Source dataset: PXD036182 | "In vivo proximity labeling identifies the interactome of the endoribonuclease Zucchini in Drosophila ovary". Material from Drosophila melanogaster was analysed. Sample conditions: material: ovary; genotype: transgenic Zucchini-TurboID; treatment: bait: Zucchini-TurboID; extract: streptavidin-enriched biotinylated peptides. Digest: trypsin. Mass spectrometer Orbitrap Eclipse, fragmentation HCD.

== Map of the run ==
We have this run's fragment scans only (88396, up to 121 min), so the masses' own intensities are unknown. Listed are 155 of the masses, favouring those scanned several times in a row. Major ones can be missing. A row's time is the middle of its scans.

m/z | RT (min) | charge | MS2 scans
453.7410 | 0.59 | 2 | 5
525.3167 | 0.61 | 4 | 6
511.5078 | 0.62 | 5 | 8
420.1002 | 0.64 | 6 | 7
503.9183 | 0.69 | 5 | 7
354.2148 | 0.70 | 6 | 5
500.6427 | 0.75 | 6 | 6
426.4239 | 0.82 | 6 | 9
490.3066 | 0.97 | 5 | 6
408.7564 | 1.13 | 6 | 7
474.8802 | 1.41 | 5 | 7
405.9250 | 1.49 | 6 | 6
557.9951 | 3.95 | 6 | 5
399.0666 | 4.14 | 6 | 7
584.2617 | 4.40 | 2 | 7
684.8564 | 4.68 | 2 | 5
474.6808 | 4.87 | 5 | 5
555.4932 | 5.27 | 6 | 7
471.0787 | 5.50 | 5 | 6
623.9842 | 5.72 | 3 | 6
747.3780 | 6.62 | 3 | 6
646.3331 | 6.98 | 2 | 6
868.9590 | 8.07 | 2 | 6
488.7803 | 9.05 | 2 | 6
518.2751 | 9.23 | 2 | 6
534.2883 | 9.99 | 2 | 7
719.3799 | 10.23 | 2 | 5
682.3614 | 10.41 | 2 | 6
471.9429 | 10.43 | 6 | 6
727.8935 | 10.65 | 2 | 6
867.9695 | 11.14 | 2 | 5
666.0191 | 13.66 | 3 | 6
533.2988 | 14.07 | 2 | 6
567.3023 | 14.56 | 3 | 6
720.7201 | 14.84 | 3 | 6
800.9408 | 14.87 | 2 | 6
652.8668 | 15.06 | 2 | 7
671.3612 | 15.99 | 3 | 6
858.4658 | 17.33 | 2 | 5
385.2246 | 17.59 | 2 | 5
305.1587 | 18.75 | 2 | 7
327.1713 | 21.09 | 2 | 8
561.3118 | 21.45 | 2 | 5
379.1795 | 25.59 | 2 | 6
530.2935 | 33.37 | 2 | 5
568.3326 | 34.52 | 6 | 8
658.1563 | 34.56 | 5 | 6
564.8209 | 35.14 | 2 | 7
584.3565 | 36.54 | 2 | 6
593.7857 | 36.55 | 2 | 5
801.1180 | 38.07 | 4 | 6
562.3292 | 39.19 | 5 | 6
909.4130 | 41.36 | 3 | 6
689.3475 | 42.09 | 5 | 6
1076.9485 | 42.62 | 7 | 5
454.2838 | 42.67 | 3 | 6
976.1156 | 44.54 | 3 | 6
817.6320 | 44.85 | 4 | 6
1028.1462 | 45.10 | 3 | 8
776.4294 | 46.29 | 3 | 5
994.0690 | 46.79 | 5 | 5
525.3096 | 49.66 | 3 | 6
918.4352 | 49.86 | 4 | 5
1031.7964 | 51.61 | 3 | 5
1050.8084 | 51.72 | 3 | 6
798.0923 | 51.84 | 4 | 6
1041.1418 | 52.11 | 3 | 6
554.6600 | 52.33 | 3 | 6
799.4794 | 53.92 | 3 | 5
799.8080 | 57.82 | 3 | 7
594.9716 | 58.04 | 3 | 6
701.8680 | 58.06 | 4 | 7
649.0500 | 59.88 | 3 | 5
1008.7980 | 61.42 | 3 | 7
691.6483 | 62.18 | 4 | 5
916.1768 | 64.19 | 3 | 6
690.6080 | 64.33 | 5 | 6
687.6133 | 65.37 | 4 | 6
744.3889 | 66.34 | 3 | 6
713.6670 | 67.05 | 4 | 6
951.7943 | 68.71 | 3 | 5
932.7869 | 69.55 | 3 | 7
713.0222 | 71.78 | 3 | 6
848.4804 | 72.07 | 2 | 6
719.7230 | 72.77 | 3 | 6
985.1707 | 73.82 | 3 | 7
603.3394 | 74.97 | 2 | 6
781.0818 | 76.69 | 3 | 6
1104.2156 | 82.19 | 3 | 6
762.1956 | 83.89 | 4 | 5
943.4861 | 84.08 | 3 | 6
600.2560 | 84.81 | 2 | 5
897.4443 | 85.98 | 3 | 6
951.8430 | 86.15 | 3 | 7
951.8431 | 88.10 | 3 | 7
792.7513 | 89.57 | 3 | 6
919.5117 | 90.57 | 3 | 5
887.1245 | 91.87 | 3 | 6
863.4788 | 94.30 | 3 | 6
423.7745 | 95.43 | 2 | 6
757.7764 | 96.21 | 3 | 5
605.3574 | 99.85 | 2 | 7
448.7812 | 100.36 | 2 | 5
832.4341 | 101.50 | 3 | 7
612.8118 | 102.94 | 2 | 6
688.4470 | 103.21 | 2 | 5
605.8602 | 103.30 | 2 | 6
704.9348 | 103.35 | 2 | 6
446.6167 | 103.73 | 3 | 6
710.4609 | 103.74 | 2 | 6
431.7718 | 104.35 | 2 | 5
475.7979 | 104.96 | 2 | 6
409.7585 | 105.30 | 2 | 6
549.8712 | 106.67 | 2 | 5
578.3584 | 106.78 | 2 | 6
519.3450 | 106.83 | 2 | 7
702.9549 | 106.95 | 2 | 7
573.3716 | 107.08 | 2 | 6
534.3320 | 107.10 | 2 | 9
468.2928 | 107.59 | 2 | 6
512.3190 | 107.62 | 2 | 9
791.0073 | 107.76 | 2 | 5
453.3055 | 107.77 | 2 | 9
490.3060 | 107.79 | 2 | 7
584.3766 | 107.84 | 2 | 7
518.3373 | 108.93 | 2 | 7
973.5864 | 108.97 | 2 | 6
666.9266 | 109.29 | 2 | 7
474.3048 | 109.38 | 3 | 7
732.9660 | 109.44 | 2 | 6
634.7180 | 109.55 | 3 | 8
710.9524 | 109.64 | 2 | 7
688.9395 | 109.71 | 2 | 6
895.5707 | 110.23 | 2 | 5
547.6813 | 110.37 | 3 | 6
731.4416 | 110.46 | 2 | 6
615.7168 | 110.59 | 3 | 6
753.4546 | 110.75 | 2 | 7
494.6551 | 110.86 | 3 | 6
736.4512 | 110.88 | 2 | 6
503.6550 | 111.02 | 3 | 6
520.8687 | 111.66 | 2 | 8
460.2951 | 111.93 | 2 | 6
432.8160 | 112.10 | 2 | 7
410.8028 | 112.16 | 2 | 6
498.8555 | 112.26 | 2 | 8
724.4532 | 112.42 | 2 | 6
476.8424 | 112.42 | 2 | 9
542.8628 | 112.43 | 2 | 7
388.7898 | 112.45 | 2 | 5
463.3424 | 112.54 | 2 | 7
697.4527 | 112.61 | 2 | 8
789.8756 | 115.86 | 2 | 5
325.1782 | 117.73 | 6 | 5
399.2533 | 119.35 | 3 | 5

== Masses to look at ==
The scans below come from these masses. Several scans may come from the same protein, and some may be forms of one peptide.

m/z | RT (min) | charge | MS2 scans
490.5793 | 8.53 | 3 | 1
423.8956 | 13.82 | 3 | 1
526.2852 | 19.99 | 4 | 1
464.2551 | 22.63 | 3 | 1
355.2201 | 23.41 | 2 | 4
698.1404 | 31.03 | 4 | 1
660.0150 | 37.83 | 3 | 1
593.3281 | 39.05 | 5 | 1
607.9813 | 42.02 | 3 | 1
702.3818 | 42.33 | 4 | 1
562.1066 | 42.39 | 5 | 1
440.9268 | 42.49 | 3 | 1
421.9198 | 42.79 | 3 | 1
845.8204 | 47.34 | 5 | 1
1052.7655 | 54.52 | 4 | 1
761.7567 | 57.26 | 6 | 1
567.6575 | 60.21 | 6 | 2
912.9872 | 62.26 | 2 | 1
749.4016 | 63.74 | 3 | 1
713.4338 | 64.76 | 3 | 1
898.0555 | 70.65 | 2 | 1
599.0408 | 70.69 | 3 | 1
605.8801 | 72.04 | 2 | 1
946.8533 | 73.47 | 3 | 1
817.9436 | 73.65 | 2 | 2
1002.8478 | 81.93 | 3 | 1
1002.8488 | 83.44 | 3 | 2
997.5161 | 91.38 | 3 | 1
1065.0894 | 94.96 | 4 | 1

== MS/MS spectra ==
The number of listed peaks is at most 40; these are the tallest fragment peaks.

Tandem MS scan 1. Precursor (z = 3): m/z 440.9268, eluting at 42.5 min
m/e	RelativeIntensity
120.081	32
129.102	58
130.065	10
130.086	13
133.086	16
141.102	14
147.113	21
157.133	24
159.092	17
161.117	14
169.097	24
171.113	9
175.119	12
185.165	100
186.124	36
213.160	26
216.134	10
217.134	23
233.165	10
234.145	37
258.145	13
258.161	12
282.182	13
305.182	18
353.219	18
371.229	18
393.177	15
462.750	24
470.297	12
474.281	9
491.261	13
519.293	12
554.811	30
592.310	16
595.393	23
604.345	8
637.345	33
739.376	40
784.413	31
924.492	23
Fragment assignments:
- 147.113: y1 +K
- 234.145: y2 +S
- 305.182: y3 +A
- 491.261: y4 +W
- 592.310: y5 +T
- 739.376: y6 +F
- 924.492: y7 +K(cam)
- 462.750: y7++
- 519.293: y8++ +L
- 554.811: y9++ +A
- 604.345: y10++ +V
- 213.160: b2 +LV
- 129.102: y1-H2O
- 130.086: y1-NH3
- 216.134: y2-H2O
- 185.165: a2
- 171.113: int. VA
- 120.081: Imm-F
- 159.092: Imm-W
Candidates, best first:
* LVALK(cam)FTWASK | 90%

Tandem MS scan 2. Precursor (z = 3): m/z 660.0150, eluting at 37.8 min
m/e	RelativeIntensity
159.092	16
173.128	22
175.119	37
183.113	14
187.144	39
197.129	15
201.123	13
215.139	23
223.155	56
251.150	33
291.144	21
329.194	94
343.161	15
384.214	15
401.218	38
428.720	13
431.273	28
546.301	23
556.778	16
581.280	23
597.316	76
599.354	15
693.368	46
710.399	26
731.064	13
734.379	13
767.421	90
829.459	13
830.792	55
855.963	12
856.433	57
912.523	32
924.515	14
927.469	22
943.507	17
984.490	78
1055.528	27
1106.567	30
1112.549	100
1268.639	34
Fragment assignments:
- 175.119: y1 +R
- 431.273: y3 +QK
- 546.301: y4 +D
- 693.368: y5 +F
- 856.433: y6 +Y
- 428.720: y6++
- 927.469: y7 +A
- 984.490: y8 +G
- 1055.528: y9 +A
- 1112.549: y10 +G
- 556.778: y10++
- 1268.639: y12 +GV
- 251.150: b2 +HI
- 597.316: b6
- 710.399: b7 +I
- 767.421: b8 +G
- 384.214: b8++
- 223.155: a2
Candidates, best first:
* HIAFGAIGVGAGAYFDQKR | 99%

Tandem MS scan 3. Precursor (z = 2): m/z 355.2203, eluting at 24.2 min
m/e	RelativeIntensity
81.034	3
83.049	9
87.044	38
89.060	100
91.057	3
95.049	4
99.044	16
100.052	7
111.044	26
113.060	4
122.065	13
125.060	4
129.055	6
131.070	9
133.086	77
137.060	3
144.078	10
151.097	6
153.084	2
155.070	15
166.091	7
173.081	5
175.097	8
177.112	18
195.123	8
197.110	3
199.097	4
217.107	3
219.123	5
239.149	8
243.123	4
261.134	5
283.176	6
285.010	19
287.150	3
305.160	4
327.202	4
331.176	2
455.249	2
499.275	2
Fragment assignments: nothing assigned
Candidates, best first: no reliable match

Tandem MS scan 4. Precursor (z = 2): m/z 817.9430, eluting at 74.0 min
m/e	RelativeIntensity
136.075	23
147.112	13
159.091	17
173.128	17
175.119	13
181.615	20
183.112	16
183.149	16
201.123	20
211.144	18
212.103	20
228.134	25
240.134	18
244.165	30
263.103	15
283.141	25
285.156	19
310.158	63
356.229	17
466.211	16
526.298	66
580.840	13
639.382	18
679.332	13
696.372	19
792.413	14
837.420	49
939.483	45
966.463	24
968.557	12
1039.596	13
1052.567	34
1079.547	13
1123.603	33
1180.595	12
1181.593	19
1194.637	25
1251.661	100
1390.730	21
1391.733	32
Fragment assignments:
- 175.119: y1 +R
- 679.332: y5
- 792.413: y6 +I
- 939.483: y7 +F
- 1052.567: y8 +I
- 1123.603: y9 +A
- 1194.637: y10 +A
- 1251.661: y11 +G
- 228.134: b3 +GVA
- 285.156: b4 +G
- 1390.730: y13-NH3
- 159.091: Imm-W
- 1391.733: y13-NH3 isotope
Candidates, best first:
* GVAGVGAAIFINWGFR | 99%

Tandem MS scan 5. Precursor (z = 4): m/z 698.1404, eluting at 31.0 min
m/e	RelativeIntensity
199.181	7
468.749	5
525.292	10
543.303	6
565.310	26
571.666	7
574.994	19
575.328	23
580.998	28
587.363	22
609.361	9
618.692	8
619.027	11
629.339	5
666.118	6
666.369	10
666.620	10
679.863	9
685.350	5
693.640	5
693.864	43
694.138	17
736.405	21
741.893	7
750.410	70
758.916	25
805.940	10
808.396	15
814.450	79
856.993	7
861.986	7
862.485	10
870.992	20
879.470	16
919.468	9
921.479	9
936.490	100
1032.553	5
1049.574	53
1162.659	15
Fragment assignments:
- 921.479: y9
- 1049.574: y10 +K
- 525.292: y10++
- 1162.659: y11 +I
- 736.405: b14++
- 814.450: b15++ +R
- 543.303: b15+++
- 870.992: b16++ +I
- 580.998: b16+++
- 805.940: b15-NH3++
- 861.986: b16-H2O++
- 862.485: b16-NH3++
- 199.181: a2
- 693.640: parent-H2O++++
Candidates, best first:
* LLNTKLESVADLSSRIKSNNATVSTK | 60%

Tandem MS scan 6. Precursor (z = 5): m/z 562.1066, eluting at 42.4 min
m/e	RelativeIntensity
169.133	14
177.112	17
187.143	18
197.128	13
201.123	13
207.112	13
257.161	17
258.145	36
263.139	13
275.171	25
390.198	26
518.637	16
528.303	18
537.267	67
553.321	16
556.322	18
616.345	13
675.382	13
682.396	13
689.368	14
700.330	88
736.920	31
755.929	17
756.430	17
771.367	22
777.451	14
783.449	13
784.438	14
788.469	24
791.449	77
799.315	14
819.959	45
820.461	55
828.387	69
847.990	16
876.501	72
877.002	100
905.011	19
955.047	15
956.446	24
Fragment assignments:
- 275.171: y2 +QK
- 390.198: y3 +D
- 537.267: y4 +F
- 700.330: y5 +Y
- 771.367: y6 +A
- 828.387: y7 +G
- 956.446: y9 +GA
- 616.345: b6
- 755.929: b14++
- 791.449: b15++ +A
- 847.990: b16++ +I
- 876.501: b17++ +G
- 257.161: y2-H2O
- 258.145: y2-NH3
- 169.133: int. PV-CO
- 197.128: int. PV
- 756.430: b14++ isotope
- 877.002: b17++ isotope
Candidates, best first:
* KPVFSGIQKHIAFGAIGVGAGAYFDQK | 90%

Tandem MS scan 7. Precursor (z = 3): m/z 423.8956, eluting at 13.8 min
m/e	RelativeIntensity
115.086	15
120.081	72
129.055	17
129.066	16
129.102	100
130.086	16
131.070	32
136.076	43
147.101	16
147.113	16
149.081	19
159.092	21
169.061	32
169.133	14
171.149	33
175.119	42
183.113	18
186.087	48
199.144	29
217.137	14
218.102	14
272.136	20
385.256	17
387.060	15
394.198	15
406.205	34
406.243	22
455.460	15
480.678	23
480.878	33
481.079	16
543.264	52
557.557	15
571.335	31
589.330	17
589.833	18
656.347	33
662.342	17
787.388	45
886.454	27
Fragment assignments:
- 175.119: y1 +R
- 406.205: y4 +SGS
- 543.264: y5 +H
- 272.136: y5++
- 656.347: y6 +I
- 787.388: y7 +M
- 394.198: y7++
- 886.454: y8 +V
- 186.087: b2 +GQ
- 169.061: b2-NH3
Candidates, best first:
* GQVVVMIHSGSR | 99%

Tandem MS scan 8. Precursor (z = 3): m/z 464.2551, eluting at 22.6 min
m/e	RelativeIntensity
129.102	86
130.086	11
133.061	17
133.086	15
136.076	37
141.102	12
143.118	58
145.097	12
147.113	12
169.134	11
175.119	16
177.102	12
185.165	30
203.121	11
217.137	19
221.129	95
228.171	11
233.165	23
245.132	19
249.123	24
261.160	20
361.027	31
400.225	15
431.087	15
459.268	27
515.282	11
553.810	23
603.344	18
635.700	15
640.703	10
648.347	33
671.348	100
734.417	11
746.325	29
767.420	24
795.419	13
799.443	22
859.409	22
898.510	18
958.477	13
Fragment assignments:
- 175.119: y1 +R
- 459.268: y4 +GVQ
- 671.348: y6 +PD
- 799.443: y7 +K
- 400.225: y7++
- 898.510: y8 +V
- 515.282: y9++ +M
- 249.123: b2 +TF
- 221.129: a2
Candidates, best first:
* TFIMVKPDGVQR | 99%

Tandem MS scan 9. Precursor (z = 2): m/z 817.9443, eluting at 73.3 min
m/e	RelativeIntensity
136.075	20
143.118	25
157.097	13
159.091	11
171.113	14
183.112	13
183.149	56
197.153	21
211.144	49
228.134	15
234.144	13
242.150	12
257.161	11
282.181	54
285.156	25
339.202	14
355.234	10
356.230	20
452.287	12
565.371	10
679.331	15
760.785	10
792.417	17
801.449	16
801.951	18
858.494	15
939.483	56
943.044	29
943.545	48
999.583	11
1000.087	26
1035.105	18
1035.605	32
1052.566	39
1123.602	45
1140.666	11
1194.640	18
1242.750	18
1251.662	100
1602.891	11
The same precursor as scan 4. The peaks in common include scan 4's b4, y5, y6, y7, y8, y9, y10 and y11.
Fragment assignments:
- 679.331: y5
- 792.417: y6 +I
- 939.483: y7 +F
- 1052.566: y8 +I
- 1123.602: y9 +A
- 1194.640: y10 +A
- 1251.662: y11 +G
- 157.097: b2 +GV
- 228.134: b3 +A
- 285.156: b4 +G
- 257.161: a4
- 159.091: Imm-W
Candidates, best first:
* GVAGVGAAIFINWGFR | 99%

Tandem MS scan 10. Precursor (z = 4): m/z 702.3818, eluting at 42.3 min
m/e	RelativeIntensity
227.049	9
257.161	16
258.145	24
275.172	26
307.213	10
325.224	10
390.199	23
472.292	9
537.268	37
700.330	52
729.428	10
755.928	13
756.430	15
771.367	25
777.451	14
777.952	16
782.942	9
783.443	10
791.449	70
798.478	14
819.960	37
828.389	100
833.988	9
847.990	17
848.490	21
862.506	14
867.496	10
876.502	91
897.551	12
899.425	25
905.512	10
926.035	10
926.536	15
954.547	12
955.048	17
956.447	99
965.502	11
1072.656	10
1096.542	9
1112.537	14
The same neutral mass as scan 6, in a different charge state and at about the same time. Shared peaks include that scan's b17++, y2, y3, y4, y5, y6, y7 and y9.
Fragment assignments:
- 275.172: y2 +QK
- 390.199: y3 +D
- 537.268: y4 +F
- 700.330: y5 +Y
- 771.367: y6 +A
- 828.389: y7 +G
- 899.425: y8 +A
- 956.447: y9 +G
- 1112.537: y11 +GV
- 325.224: b3 +KPV
- 472.292: b4 +F
- 729.428: b7 +SGI
- 755.928: b14++
- 791.449: b15++ +A
- 847.990: b16++ +I
- 876.502: b17++ +G
- 926.035: b18++ +V
- 954.547: b19++ +G
- 257.161: y2-H2O
- 258.145: y2-NH3
- 307.213: b3-H2O
- 782.942: b15-NH3++
- 867.496: b17-H2O++
- 756.430: b14++ isotope
- 783.443: b15-NH3++ isotope
- 848.490: b16++ isotope
- 926.536: b18++ isotope
- 955.048: b19++ isotope
Candidates, best first:
* KPVFSGIQKHIAFGAIGVGAGAYFDQK | 99%
Likely interfering peptide: TSLRGLAVVLMGKNTMMRK (3+), giving b8 798.478, b9 897.551, y8 965.502, y9 1096.542

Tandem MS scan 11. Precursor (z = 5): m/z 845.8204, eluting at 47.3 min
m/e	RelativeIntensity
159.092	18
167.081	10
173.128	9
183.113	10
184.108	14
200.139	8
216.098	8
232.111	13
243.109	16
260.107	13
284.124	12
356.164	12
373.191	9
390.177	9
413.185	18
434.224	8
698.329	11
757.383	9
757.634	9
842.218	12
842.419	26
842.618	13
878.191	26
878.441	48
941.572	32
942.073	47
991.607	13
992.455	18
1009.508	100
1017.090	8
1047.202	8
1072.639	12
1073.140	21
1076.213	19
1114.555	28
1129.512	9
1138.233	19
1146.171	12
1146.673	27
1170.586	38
Fragment assignments:
- 434.224: y4
- 992.455: y10
- 1129.512: y11 +H
- 1009.508: y28+++
- 1047.202: y29+++ +L
- 1076.213: y30+++ +S
- 1114.555: y31+++ +D
- 1138.233: y32+++ +A
- 1170.586: y33+++ +P
- 260.107: b2 +QM
- 373.191: b3 +L
- 356.164: b3-NH3
- 413.185: b4-NH3
- 698.329: b7-H2O
- 232.111: a2
- 842.218: parent-H2O^5
- 842.419: parent-NH3^5
- 216.098: int. TN
- 284.124: int. PAD
- 842.618: parent-NH3^5 isotope
Candidates, best first:
* QMLGATNPADSLPGTIRGDFC(cam)IQVGRNIIHGSDAVESAEK | 90%

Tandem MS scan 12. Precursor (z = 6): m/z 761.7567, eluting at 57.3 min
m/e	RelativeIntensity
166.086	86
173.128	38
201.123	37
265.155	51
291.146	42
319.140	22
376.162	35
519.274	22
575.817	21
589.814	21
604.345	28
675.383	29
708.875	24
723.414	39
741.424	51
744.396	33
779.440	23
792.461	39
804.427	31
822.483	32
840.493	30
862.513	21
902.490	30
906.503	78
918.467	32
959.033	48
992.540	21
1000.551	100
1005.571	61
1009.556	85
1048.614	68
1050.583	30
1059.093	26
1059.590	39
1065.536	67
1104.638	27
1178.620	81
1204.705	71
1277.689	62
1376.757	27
Fragment assignments: nothing assigned
Candidates, best first: unidentified

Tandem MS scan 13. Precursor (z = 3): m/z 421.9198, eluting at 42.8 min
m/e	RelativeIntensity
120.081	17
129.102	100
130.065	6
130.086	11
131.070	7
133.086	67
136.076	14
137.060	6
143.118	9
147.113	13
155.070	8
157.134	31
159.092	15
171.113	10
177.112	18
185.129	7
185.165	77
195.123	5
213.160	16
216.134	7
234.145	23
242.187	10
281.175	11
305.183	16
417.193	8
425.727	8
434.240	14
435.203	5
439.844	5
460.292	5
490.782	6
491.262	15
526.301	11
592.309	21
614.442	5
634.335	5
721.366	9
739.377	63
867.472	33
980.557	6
Against scan 1, this peptide measures about 57.02 Da lighter. Recurring here: scan 1's b2, y1, y2, y3, y4, y5 and y6. Shifted by that mass, divided by the ion's charge: that scan's y7 to 867.472, y7++ to 434.240, y8++ to 490.782, y9++ to 526.301.
Fragment assignments:
- 147.113: y1 +K
- 234.145: y2 +S
- 305.183: y3 +A
- 491.262: y4 +W
- 592.309: y5 +T
- 739.377: y6 +F
- 867.472: y7 +K
- 434.240: y7++
- 980.557: y8 +L
- 490.782: y8++
- 526.301: y9++ +A
- 213.160: b2 +LV
- 129.102: y1-H2O
- 130.086: y1-NH3
- 216.134: y2-H2O
- 721.366: y6-H2O
- 425.727: y7-NH3++
- 185.165: a2
- 143.118: int. VA-CO
- 157.134: int. AL-CO
- 171.113: int. VA
- 185.129: int. AL
- 242.187: int. LK
- 417.193: int. FTW-H2O
- 435.203: int. FTW
- 460.292: int. ALKF
- 120.081: Imm-F
- 159.092: Imm-W
Candidates, best first:
* LVALKFTWASK | 99%

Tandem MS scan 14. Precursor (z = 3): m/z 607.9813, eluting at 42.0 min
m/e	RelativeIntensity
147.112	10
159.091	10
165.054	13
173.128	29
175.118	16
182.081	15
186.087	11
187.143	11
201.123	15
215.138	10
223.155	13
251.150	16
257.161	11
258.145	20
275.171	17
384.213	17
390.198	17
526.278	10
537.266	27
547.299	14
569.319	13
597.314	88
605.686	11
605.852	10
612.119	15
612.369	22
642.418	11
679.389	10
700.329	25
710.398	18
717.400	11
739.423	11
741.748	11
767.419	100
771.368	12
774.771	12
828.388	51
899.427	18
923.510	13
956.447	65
Relative to scan 2, the neutral mass is about 156.10 Da lighter. Shared peaks include scan 2's b2, b6, b7, b8 and b8++. Moved by the same mass: scan 2's y3 to 275.171 (y2 here), y4 to 390.198 (y3 here), y5 to 537.266 (y4 here), y6 to 700.329 (y5 here), y7 to 771.368 (y6 here).
Fragment assignments:
- 147.112: y1 +K
- 275.171: y2 +Q
- 390.198: y3 +D
- 537.266: y4 +F
- 700.329: y5 +Y
- 771.368: y6 +A
- 828.388: y7 +G
- 899.427: y8 +A
- 956.447: y9 +G
- 251.150: b2 +HI
- 526.278: b5 +AFG
- 597.314: b6 +A
- 710.398: b7 +I
- 767.419: b8 +G
- 384.213: b8++
- 923.510: b10 +VG
- 257.161: y2-H2O
- 258.145: y2-NH3
- 223.155: a2
- 569.319: a6
- 739.423: a8
- 186.087: int. GAG
Candidates, best first:
* HIAFGAIGVGAGAYFDQK | 99%

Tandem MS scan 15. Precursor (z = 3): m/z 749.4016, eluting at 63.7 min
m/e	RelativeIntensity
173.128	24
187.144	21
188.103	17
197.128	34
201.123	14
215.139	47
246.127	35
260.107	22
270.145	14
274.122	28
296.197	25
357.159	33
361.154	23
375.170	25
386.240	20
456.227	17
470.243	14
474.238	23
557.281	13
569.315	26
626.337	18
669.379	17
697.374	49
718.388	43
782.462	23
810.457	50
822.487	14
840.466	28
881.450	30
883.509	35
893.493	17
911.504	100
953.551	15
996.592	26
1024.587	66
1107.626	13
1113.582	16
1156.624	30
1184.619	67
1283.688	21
Fragment assignments:
- 386.240: y4
- 201.123: y2-NH3
- 1113.582: b9-H2O
- 557.281: b9-H2O++
- 215.139: a2
Candidates, best first:
* EIALWFNEKELVTWTPAAK | 55%
* TLVGSHGQELLMEGKGLTTFK | 10%
More than one peptide fits the precursor and some of the fragments.

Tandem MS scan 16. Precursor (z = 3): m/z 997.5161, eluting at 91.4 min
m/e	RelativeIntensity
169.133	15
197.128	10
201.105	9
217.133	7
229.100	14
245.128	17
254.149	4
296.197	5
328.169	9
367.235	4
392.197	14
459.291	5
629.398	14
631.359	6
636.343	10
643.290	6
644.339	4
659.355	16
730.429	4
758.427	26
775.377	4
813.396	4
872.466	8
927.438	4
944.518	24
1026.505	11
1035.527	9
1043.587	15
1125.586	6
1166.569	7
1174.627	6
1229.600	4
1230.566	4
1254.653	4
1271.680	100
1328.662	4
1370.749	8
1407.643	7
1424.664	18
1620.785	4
Fragment assignments:
- 459.291: y4
- 629.398: y6 +GL
- 944.518: y8 +WE
- 1043.587: y9 +V
- 1174.627: y10 +M
- 1271.680: y11 +P
- 636.343: y11++
- 1370.749: y12 +V
- 245.128: b2 +PF
- 392.197: b3 +F
- 659.355: b6 +PGL
- 758.427: b7 +V
- 872.466: b8 +N
- 1035.527: b9 +Y
- 1166.569: b10 +M
- 1424.664: b13 +NSG
- 1620.785: b15 +PV
- 1254.653: y11-NH3
- 1407.643: b13-NH3
- 217.133: a2
- 631.359: a6
- 730.429: a7
- 169.133: int. PV-CO
- 197.128: int. PV
- 201.105: int. PM-CO
- 229.100: int. PM
- 254.149: int. GPV
- 296.197: int. PVV
- 328.169: int. VPM
- 367.235: int. PGLV
- 643.290: int. PMVWE
- 644.339: int. PGLVNY
Candidates, best first:
* PFFPGLVNYMNSGPVVPMVWEGLNVVK | 99%

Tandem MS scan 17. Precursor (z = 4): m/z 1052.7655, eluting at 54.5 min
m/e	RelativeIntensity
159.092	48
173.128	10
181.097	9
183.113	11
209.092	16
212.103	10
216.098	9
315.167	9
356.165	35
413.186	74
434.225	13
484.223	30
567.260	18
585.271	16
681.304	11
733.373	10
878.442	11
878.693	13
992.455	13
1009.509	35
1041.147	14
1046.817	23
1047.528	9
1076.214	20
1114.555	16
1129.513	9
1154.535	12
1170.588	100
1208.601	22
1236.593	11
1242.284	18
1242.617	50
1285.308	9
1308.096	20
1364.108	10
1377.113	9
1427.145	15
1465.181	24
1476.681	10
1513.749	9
Compared with scan 11, this peptide measures about 17.03 Da lighter. The peaks in common include scan 11's y4, y10, y11, y28+++, y30+++, y31+++ and y33+++. Shifted by that mass: scan 11's b3 to 356.165.
Fragment assignments:
- 434.225: y4
- 733.373: y7 +AVE
- 992.455: y10 +GSD
- 1129.513: y11 +H
- 1513.749: y28++
- 1009.509: y28+++
- 1076.214: y30+++ +SL
- 1114.555: y31+++ +D
- 1170.588: y33+++ +PA
- 1208.601: y34+++ +N
- 1242.284: y35+++ +T
- 356.165: b3 +(pyro)-QML
- 413.186: b4 +G
- 484.223: b5 +A
- 585.271: b6 +T
- 567.260: b6-H2O
- 681.304: b7-H2O
- 212.103: int. NP
- 216.098: int. TN
- 1242.617: y35+++ isotope
Candidates, best first:
* (pyro)-QMLGATNPADSLPGTIRGDFC(cam)IQVGRNIIHGSDAVESAEK | 90%

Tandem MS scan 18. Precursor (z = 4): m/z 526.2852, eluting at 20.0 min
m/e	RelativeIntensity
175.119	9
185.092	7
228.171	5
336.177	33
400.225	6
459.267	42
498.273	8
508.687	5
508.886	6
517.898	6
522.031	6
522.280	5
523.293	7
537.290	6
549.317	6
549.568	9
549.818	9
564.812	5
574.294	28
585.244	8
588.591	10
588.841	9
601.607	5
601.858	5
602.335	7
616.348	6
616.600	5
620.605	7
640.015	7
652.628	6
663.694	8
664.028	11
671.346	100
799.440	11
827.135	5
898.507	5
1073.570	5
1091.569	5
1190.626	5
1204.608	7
Relative to scan 8, this peptide measures about 711.37 Da heavier. The peaks in common include that scan's y1, y4, y6, y7, y7++ and y8.
Fragment assignments:
- 175.119: y1 +R
- 459.267: y4 +GVQ
- 574.294: y5 +D
- 671.346: y6 +P
- 336.177: y6++
- 799.440: y7 +K
- 400.225: y7++
- 898.507: y8 +V
- 640.015: y16+++
- 663.694: y17+++ +A
- 185.092: b2 +(ac)-AA
- 1073.570: b9
- 537.290: b9++
- 1204.608: b10 +M
- 522.031: parent-NH3++++
- 228.171: int. VK
- 522.280: parent-NH3++++ isotope
- 664.028: y17+++ isotope
Candidates, best first:
* (ac)-AANKERTFIMVKPDGVQR | 75%

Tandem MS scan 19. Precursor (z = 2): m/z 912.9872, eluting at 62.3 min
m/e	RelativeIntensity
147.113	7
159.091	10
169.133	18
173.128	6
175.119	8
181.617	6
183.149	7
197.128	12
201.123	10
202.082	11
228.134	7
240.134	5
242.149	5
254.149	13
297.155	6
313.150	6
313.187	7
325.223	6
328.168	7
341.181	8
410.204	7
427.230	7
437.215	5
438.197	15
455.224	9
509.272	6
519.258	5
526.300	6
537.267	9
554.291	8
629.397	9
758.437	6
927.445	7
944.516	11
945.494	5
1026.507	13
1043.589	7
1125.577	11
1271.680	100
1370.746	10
Compared with scan 16, the neutral mass is about 1165.57 Da lighter. Shared peaks include that scan's y6, y8, y9, y11 and y12. Shifted by that mass: scan 16's b15 to 455.224 (b5 here).
Fragment assignments:
- 147.113: y1 +K
- 629.397: y6
- 758.437: y7 +E
- 944.516: y8 +W
- 1043.589: y9 +V
- 1271.680: y11 +PM
- 1370.746: y12 +V
- 202.082: b2 +NS
- 455.224: b5 +GPV
- 554.291: b6 +V
- 437.215: b5-H2O
- 438.197: b5-NH3
- 537.267: b6-NH3
- 427.230: a5
- 526.300: a6
- 169.133: int. PV-CO
- 197.128: int. PV
- 228.134: int. LN
- 254.149: int. GPV
- 313.187: int. NVV
- 328.168: int. VPM
- 341.181: int. SGPV
- 159.091: Imm-W
Candidates, best first:
* NSGPVVPMVWEGLNVVK | 99%

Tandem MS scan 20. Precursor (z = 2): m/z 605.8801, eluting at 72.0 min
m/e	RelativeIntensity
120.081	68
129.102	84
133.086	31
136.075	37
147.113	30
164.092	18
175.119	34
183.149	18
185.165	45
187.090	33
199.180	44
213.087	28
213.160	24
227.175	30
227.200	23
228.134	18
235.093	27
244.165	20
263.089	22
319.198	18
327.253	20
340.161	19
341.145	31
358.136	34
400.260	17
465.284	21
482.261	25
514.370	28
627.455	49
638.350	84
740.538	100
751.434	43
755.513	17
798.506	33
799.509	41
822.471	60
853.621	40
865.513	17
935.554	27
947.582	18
Fragment assignments:
- 175.119: y1 +R
- 514.370: y4 +LLL
- 627.455: y5 +I
- 740.538: y6 +L
- 853.621: y7 +I
- 358.136: b3 +DNQ
Candidates, best first:
* DNQILILLLR | 99%
Likely interfering peptide: VLTAAGGLSLLALGVYTAK (3+), giving y1 147.113, b2 213.160, y3 319.198, y4 482.261, y6 638.350, y7 751.434, y8 822.471, y9 935.554

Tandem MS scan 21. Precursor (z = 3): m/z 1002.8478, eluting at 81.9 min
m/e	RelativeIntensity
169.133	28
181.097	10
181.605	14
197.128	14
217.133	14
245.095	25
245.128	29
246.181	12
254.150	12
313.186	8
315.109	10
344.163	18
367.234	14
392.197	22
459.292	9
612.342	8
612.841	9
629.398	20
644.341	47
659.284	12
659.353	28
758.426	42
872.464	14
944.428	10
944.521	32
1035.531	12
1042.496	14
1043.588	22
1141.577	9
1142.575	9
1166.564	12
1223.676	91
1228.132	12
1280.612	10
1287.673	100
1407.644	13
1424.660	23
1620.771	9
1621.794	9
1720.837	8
Relative to scan 16, this peptide measures about 16.00 Da heavier. The peaks in common include scan 16's b9, b10, b13, b15, y4, y6, y8 and y9. Shifted by that mass, divided by the ion's charge: that scan's y11 to 1287.673, y11++ to 644.341.
Fragment assignments:
- 246.181: y2 +VK
- 459.292: y4 +NV
- 629.398: y6 +GL
- 944.521: y8 +WE
- 1043.588: y9 +V
- 1287.673: y11 +PM(ox)
- 644.341: y11++
- 245.128: b2 +PF
- 392.197: b3 +F
- 659.353: b6 +PGL
- 758.426: b7 +V
- 872.464: b8 +N
- 1035.531: b9 +Y
- 1166.564: b10 +M
- 1280.612: b11 +N
- 1424.660: b13 +SG
- 1620.771: b15 +PV
- 1223.676: y11-CH4SO
- 612.342: y11-CH4SO++
- 1407.644: b13-NH3
- 217.133: a2
- 169.133: int. PV-CO
- 197.128: int. PV
- 245.095: int. PM(ox)
- 254.150: int. GPV
- 313.186: int. NVV
- 344.163: int. VPM(ox)
- 367.234: int. PGLV
- 659.284: int. PM(ox)VWE
- 612.841: y11-CH4SO++ isotope
Candidates, best first:
* PFFPGLVNYMNSGPVVPM(ox)VWEGLNVVK | 98%

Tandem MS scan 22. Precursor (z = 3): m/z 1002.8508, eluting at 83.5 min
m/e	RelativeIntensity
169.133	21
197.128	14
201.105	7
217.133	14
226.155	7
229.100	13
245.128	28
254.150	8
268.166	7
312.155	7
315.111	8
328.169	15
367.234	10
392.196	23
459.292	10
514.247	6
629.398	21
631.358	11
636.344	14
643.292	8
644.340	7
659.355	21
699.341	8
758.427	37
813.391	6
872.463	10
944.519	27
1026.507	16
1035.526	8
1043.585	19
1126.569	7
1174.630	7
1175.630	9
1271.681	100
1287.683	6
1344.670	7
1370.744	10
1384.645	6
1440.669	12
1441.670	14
Same precursor as scan 21, but 2 min later. A modification may sit on another residue here, which would move the fragments between the two sites. Recurring here: scan 21's b6, b7, b8, b9, y4, y6, y8 and y9.
Fragment assignments:
- 459.292: y4
- 629.398: y6 +GL
- 944.519: y8 +WE
- 1043.585: y9 +V
- 1174.630: y10 +M
- 1271.681: y11 +P
- 636.344: y11++
- 1370.744: y12 +V
- 245.128: b2 +PF
- 392.196: b3 +F
- 659.355: b6 +PGL
- 758.427: b7 +V
- 872.463: b8 +N
- 1035.526: b9 +Y
- 1440.669: b13
- 217.133: a2
- 631.358: a6
- 169.133: int. PV-CO
- 197.128: int. PV
- 201.105: int. PM-CO
- 229.100: int. PM
- 254.150: int. GPV
- 268.166: int. PGL
- 328.169: int. VPM
- 367.234: int. PGLV
- 514.247: int. PMVW
- 643.292: int. PMVWE
- 644.340: int. PGLVNY
- 1175.630: y10 isotope
- 1441.670: b13 isotope
Candidates, best first:
* PFFPGLVNYM(ox)NSGPVVPMVWEGLNVVK | 99%

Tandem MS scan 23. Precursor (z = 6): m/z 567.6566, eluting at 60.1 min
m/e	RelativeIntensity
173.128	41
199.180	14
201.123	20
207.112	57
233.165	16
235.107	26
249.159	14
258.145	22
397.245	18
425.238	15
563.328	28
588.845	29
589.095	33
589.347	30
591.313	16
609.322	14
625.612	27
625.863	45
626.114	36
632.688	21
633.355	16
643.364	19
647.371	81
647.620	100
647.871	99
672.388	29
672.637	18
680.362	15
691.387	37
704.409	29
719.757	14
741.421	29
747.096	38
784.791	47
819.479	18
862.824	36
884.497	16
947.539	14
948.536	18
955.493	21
Fragment assignments:
- 563.328: y4
- 691.387: y5 +Q
- 819.479: y6 +K
- 947.539: y7 +Q
- 704.409: y17+++
- 747.096: y18+++ +Q
- 784.791: y19+++ +L
- 862.824: y21+++ +SF
- 425.238: b4-H2O
- 258.145: int. AVS
Candidates, best first:
* ESLITTAVSFLQNTKVRHTTLIQKQQFLR | 90%

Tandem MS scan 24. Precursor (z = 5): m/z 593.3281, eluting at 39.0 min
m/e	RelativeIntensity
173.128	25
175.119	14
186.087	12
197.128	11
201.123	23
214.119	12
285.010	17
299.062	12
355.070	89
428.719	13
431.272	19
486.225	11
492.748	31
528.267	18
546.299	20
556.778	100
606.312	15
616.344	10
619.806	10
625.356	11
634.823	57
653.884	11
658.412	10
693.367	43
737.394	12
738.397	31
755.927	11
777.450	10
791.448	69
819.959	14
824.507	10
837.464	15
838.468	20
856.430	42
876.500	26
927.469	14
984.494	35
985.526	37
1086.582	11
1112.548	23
Relative to scan 10, this peptide measures about 156.11 Da heavier. The peaks in common include that scan's b14++, b15++ and b17++. Moved by the same mass: that scan's y2 to 431.272 (y3 here), y3 to 546.299 (y4 here), y4 to 693.367 (y5 here), y5 to 856.430 (y6 here), y6 to 927.469 (y7 here).
Fragment assignments:
- 175.119: y1 +R
- 431.272: y3 +QK
- 546.299: y4 +D
- 693.367: y5 +F
- 856.430: y6 +Y
- 428.719: y6++
- 927.469: y7 +A
- 984.494: y8 +G
- 492.748: y8++
- 528.267: y9++ +A
- 1112.548: y10 +G
- 556.778: y10++
- 606.312: y11++ +V
- 634.823: y12++ +G
- 616.344: b6
- 653.884: b12++
- 755.927: b14++ +FG
- 791.448: b15++ +A
- 876.500: b17++ +IG
- 186.087: int. GAG
- 197.128: int. PV
- 214.119: int. GVG
Candidates, best first:
* KPVFSGIQKHIAFGAIGVGAGAYFDQKR | 99%

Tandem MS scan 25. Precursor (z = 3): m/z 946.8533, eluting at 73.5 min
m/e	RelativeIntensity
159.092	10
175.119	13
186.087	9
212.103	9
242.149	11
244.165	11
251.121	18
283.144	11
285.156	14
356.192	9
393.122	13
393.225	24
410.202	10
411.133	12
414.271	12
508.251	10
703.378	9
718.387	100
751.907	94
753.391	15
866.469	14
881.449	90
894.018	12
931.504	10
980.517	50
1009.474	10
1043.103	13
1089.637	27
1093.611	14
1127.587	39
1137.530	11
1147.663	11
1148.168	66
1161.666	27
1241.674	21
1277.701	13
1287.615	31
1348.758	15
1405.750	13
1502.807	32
Fragment assignments: nothing assigned
Candidates, best first: unknown

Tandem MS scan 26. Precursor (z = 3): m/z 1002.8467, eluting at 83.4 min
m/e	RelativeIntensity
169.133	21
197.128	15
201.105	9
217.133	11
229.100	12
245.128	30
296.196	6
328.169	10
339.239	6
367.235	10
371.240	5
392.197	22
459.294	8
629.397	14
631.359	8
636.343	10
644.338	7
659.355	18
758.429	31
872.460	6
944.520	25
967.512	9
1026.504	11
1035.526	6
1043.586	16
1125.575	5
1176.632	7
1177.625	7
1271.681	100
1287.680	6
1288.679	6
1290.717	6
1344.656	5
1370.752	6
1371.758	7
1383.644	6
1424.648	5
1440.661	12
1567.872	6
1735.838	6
Same precursor as scan 21. A modification may sit on another residue here, which would move the fragments between the two sites. The peaks in common include scan 21's b6, b7, b8, b9, y4, y6, y8 and y9.
Fragment assignments:
- 459.294: y4
- 629.397: y6 +GL
- 944.520: y8 +WE
- 1043.586: y9 +V
- 1271.681: y11 +PM
- 636.343: y11++
- 1370.752: y12 +V
- 245.128: b2 +PF
- 392.197: b3 +F
- 659.355: b6 +PGL
- 758.429: b7 +V
- 872.460: b8 +N
- 1035.526: b9 +Y
- 1383.644: b12 +M(ox)NS
- 1440.661: b13 +G
- 1735.838: b16 +PVV
- 217.133: a2
- 631.359: a6
- 169.133: int. PV-CO
- 197.128: int. PV
- 201.105: int. PM-CO
- 229.100: int. PM
- 296.196: int. PVV
- 328.169: int. VPM
- 367.235: int. PGLV
- 644.338: int. PGLVNY
- 1371.758: y12 isotope
Candidates, best first:
* PFFPGLVNYM(ox)NSGPVVPMVWEGLNVVK | 99%

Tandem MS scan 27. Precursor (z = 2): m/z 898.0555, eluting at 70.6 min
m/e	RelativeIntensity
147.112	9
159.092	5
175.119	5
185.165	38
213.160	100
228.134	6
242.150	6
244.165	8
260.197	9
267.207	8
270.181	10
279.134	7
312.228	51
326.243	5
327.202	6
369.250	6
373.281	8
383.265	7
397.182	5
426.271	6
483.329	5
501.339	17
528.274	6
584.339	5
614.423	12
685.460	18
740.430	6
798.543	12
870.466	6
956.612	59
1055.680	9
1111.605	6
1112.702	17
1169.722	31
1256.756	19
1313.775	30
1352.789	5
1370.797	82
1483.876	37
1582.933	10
Fragment assignments:
- 147.112: y1 +K
- 260.197: y2 +L
- 373.281: y3 +I
- 501.339: y4 +Q
- 614.423: y5 +I
- 685.460: y6 +A
- 798.543: y7 +L
- 956.612: y9 +GT
- 1055.680: y10 +V
- 1112.702: y11 +G
- 1169.722: y12 +G
- 1256.756: y13 +S
- 1313.775: y14 +G
- 1370.797: y15 +G
- 1483.876: y16 +L
- 213.160: b2 +VL
- 312.228: b3 +V
- 740.430: b9
- 483.329: y4-H2O
- 1352.789: y15-H2O
- 185.165: a2
- 228.134: int. LGG
- 242.150: int. IQ
- 270.181: int. VLG
- 326.243: int. LVL
- 327.202: int. VLGG
- 383.265: int. LVLG
- 426.271: int. LAIQ
Candidates, best first:
* VLVLGGSGGVGTLAIQILK | 99%

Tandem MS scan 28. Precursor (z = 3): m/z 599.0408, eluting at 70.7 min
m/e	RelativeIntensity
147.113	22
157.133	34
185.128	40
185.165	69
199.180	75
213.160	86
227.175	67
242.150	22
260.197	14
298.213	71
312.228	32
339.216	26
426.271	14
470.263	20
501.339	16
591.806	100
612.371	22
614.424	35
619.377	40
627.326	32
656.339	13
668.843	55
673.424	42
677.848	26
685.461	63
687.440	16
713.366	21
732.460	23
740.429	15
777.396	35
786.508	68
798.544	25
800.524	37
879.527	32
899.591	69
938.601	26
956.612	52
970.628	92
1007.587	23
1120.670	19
The same neutral mass as scan 27, at another charge and at about the same time. The peaks in common include scan 27's b9, y1, y2, y4, y5, y6, y7 and y9.
Fragment assignments:
- 147.113: y1 +K
- 260.197: y2 +L
- 501.339: y4 +QI
- 614.424: y5 +I
- 685.461: y6 +A
- 798.544: y7 +L
- 899.591: y8 +T
- 956.612: y9 +G
- 213.160: b2 +VL
- 312.228: b3 +V
- 740.429: b9
- 938.601: y9-H2O
- 185.165: a2
- 298.213: int. LAI
- 426.271: int. LAIQ
Candidates, best first:
* VLVLGGSGGVGTLAIQILK | 99%
Likely interfering peptide: LRPDRVAMQDATAQMALLQFISSGLKK (5+), giving y6 619.377, y7 732.460, y8 879.527, y9 1007.587, y10 1120.670

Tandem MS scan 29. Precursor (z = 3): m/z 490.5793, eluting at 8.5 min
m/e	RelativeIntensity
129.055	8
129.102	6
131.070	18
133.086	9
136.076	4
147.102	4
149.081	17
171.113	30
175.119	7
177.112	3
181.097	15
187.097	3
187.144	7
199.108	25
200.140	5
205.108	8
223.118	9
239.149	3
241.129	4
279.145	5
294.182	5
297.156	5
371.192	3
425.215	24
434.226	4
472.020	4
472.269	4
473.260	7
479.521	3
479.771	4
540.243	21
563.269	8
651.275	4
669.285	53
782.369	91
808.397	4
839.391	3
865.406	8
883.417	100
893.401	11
Fragment assignments:
- 434.226: y4
- 563.269: y5 +E
- 808.397: b8
- 129.102: y1-H2O
- 200.140: a2
Candidates, best first:
* NIIHGSDAVESAEK | 60%

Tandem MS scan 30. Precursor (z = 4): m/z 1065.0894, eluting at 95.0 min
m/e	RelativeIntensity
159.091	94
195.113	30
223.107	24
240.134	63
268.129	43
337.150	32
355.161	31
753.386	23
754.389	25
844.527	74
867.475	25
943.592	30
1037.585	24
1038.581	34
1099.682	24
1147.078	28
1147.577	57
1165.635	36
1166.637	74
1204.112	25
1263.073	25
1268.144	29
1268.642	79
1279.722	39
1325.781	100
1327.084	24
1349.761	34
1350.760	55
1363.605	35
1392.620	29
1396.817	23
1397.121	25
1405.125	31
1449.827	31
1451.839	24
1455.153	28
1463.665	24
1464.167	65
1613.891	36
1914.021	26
Fragment assignments:
- 844.527: y7
- 943.592: y8 +V
- 1099.682: y10 +GV
- 1325.781: y12 +PE
- 1396.817: y13 +A
- 1147.078: b20++
- 1268.144: b22++ +LE
- 1147.577: b20++ isotope
- 1268.642: b22++ isotope
Candidates, best first:
* YVAEC(cam)LPKYVQKVQLTAGDELEVLIAPEGVVPVLQFLK as its M+1 isotope | 60%

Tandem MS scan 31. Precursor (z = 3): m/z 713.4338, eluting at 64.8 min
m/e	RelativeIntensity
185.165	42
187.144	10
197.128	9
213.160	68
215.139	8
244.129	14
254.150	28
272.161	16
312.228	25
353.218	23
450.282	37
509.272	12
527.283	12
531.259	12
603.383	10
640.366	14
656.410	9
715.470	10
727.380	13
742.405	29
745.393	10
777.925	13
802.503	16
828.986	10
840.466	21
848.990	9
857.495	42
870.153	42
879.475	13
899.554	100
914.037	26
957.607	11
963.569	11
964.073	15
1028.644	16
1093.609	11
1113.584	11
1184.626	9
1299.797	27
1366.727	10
Against scan 28, this peptide measures about 343.18 Da heavier. The peaks in common include scan 28's b2 and b3. Moved by the same mass: that scan's y2 to 603.383 (y5 here), y5 to 957.607 (y8 here), y6 to 1028.644 (y9 here), y9 to 1299.797 (y12 here).
Fragment assignments:
- 603.383: y5
- 957.607: y8 +IQI
- 1028.644: y9 +A
- 1299.797: y12 +GTL
- 828.986: y17++
- 857.495: y18++ +G
- 914.037: y19++ +L
- 963.569: y20++ +V
- 213.160: b2 +VL
- 312.228: b3 +V
- 848.990: y18-NH3++
- 185.165: a2
- 254.150: int. GTL-H2O
- 272.161: int. GTL
- 964.073: y20++ isotope
Candidates, best first:
* VLVLGGSGGVGTLAIQILKSQK | 90%

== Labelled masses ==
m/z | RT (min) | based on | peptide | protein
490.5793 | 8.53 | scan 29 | NIIHGSDAVESAEK (uncertain) | awd, if the peptide is right
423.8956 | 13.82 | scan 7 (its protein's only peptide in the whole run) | GQVVVMIHSGSR | RtcB (rests on one peptide)
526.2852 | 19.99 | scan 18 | (ac)-AANKERTFIMVKPDGVQR (uncertain) | awd, if the peptide is right
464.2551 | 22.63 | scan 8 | TFIMVKPDGVQR | awd
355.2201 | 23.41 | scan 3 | unlabelled | -
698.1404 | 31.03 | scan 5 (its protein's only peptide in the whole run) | LLNTKLESVADLSSRIKSNNATVSTK (uncertain) | Uncharacterized protein, isoform B (A0A0B4KGM5), if the peptide is right (rests on one peptide)
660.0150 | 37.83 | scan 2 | HIAFGAIGVGAGAYFDQKR | ND-B14.5B
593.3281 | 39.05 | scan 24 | KPVFSGIQKHIAFGAIGVGAGAYFDQKR | ND-B14.5B
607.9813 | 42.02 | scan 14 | HIAFGAIGVGAGAYFDQK | ND-B14.5B
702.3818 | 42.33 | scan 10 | KPVFSGIQKHIAFGAIGVGAGAYFDQK | ND-B14.5B
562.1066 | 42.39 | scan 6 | KPVFSGIQKHIAFGAIGVGAGAYFDQK | ND-B14.5B
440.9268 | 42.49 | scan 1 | LVALK(cam)FTWASK | awd
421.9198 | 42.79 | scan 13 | LVALKFTWASK | awd
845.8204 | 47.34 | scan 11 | QMLGATNPADSLPGTIRGDFC(cam)IQVGRNIIHGSDAVESAEK | awd
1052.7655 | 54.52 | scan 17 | (pyro)-QMLGATNPADSLPGTIRGDFC(cam)IQVGRNIIHGSDAVESAEK | awd
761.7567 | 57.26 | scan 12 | unlabelled | -
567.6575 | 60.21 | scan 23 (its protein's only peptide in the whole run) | ESLITTAVSFLQNTKVRHTTLIQKQQFLR | Pex14 (rests on one peptide)
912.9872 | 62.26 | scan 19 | NSGPVVPMVWEGLNVVK | awd
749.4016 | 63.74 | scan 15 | EIALWFNEKELVTWTPAAK (uncertain) | awd, if the peptide is right
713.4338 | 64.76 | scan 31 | VLVLGGSGGVGTLAIQILKSQK | Rtn4ip1
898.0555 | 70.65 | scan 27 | VLVLGGSGGVGTLAIQILK | Rtn4ip1
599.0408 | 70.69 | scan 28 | VLVLGGSGGVGTLAIQILK | Rtn4ip1
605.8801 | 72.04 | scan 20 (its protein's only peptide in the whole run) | DNQILILLLR | NELF-B (rests on one peptide)
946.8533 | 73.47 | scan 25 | unlabelled | -
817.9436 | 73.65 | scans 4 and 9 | GVAGVGAAIFINWGFR | ND-B14.5B
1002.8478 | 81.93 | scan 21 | PFFPGLVNYMNSGPVVPM(ox)VWEGLNVVK | awd
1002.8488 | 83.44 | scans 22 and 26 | PFFPGLVNYM(ox)NSGPVVPMVWEGLNVVK | awd
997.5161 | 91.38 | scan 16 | PFFPGLVNYMNSGPVVPMVWEGLNVVK | awd
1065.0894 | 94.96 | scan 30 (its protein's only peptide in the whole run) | YVAEC(cam)LPKYVQKVQLTAGDELEVLIAPEGVVPVLQFLK as its M+1 isotope (uncertain) | ND-30, if the peptide is right (rests on one peptide)

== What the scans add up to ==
- Scans 1, 8, 11, 13, 16, 17, 19, 21, 22 and 26: 5 peptides of Nucleoside diphosphate kinase (awd, P08879). These scans cover residues 8-19, 36-46, 60-86 and 90-129 of its 153 residues. Scans 15, 18 and 29 may belong here too.
- Scans 2, 4, 6, 9, 10, 14 and 24: 5 peptides of NADH dehydrogenase [ubiquinone] 1 subunit C2 (ND-B14.5B, Q9VQM2). These scans cover residues 32-75 of its 116 residues.
- Scans 27, 28 and 31: 2 peptides of NAD(P)H oxidoreductase RTN4IP1, mitochondrial (Rtn4ip1, Q8IPZ3). These scans cover residues 222-243 of its 413 residues.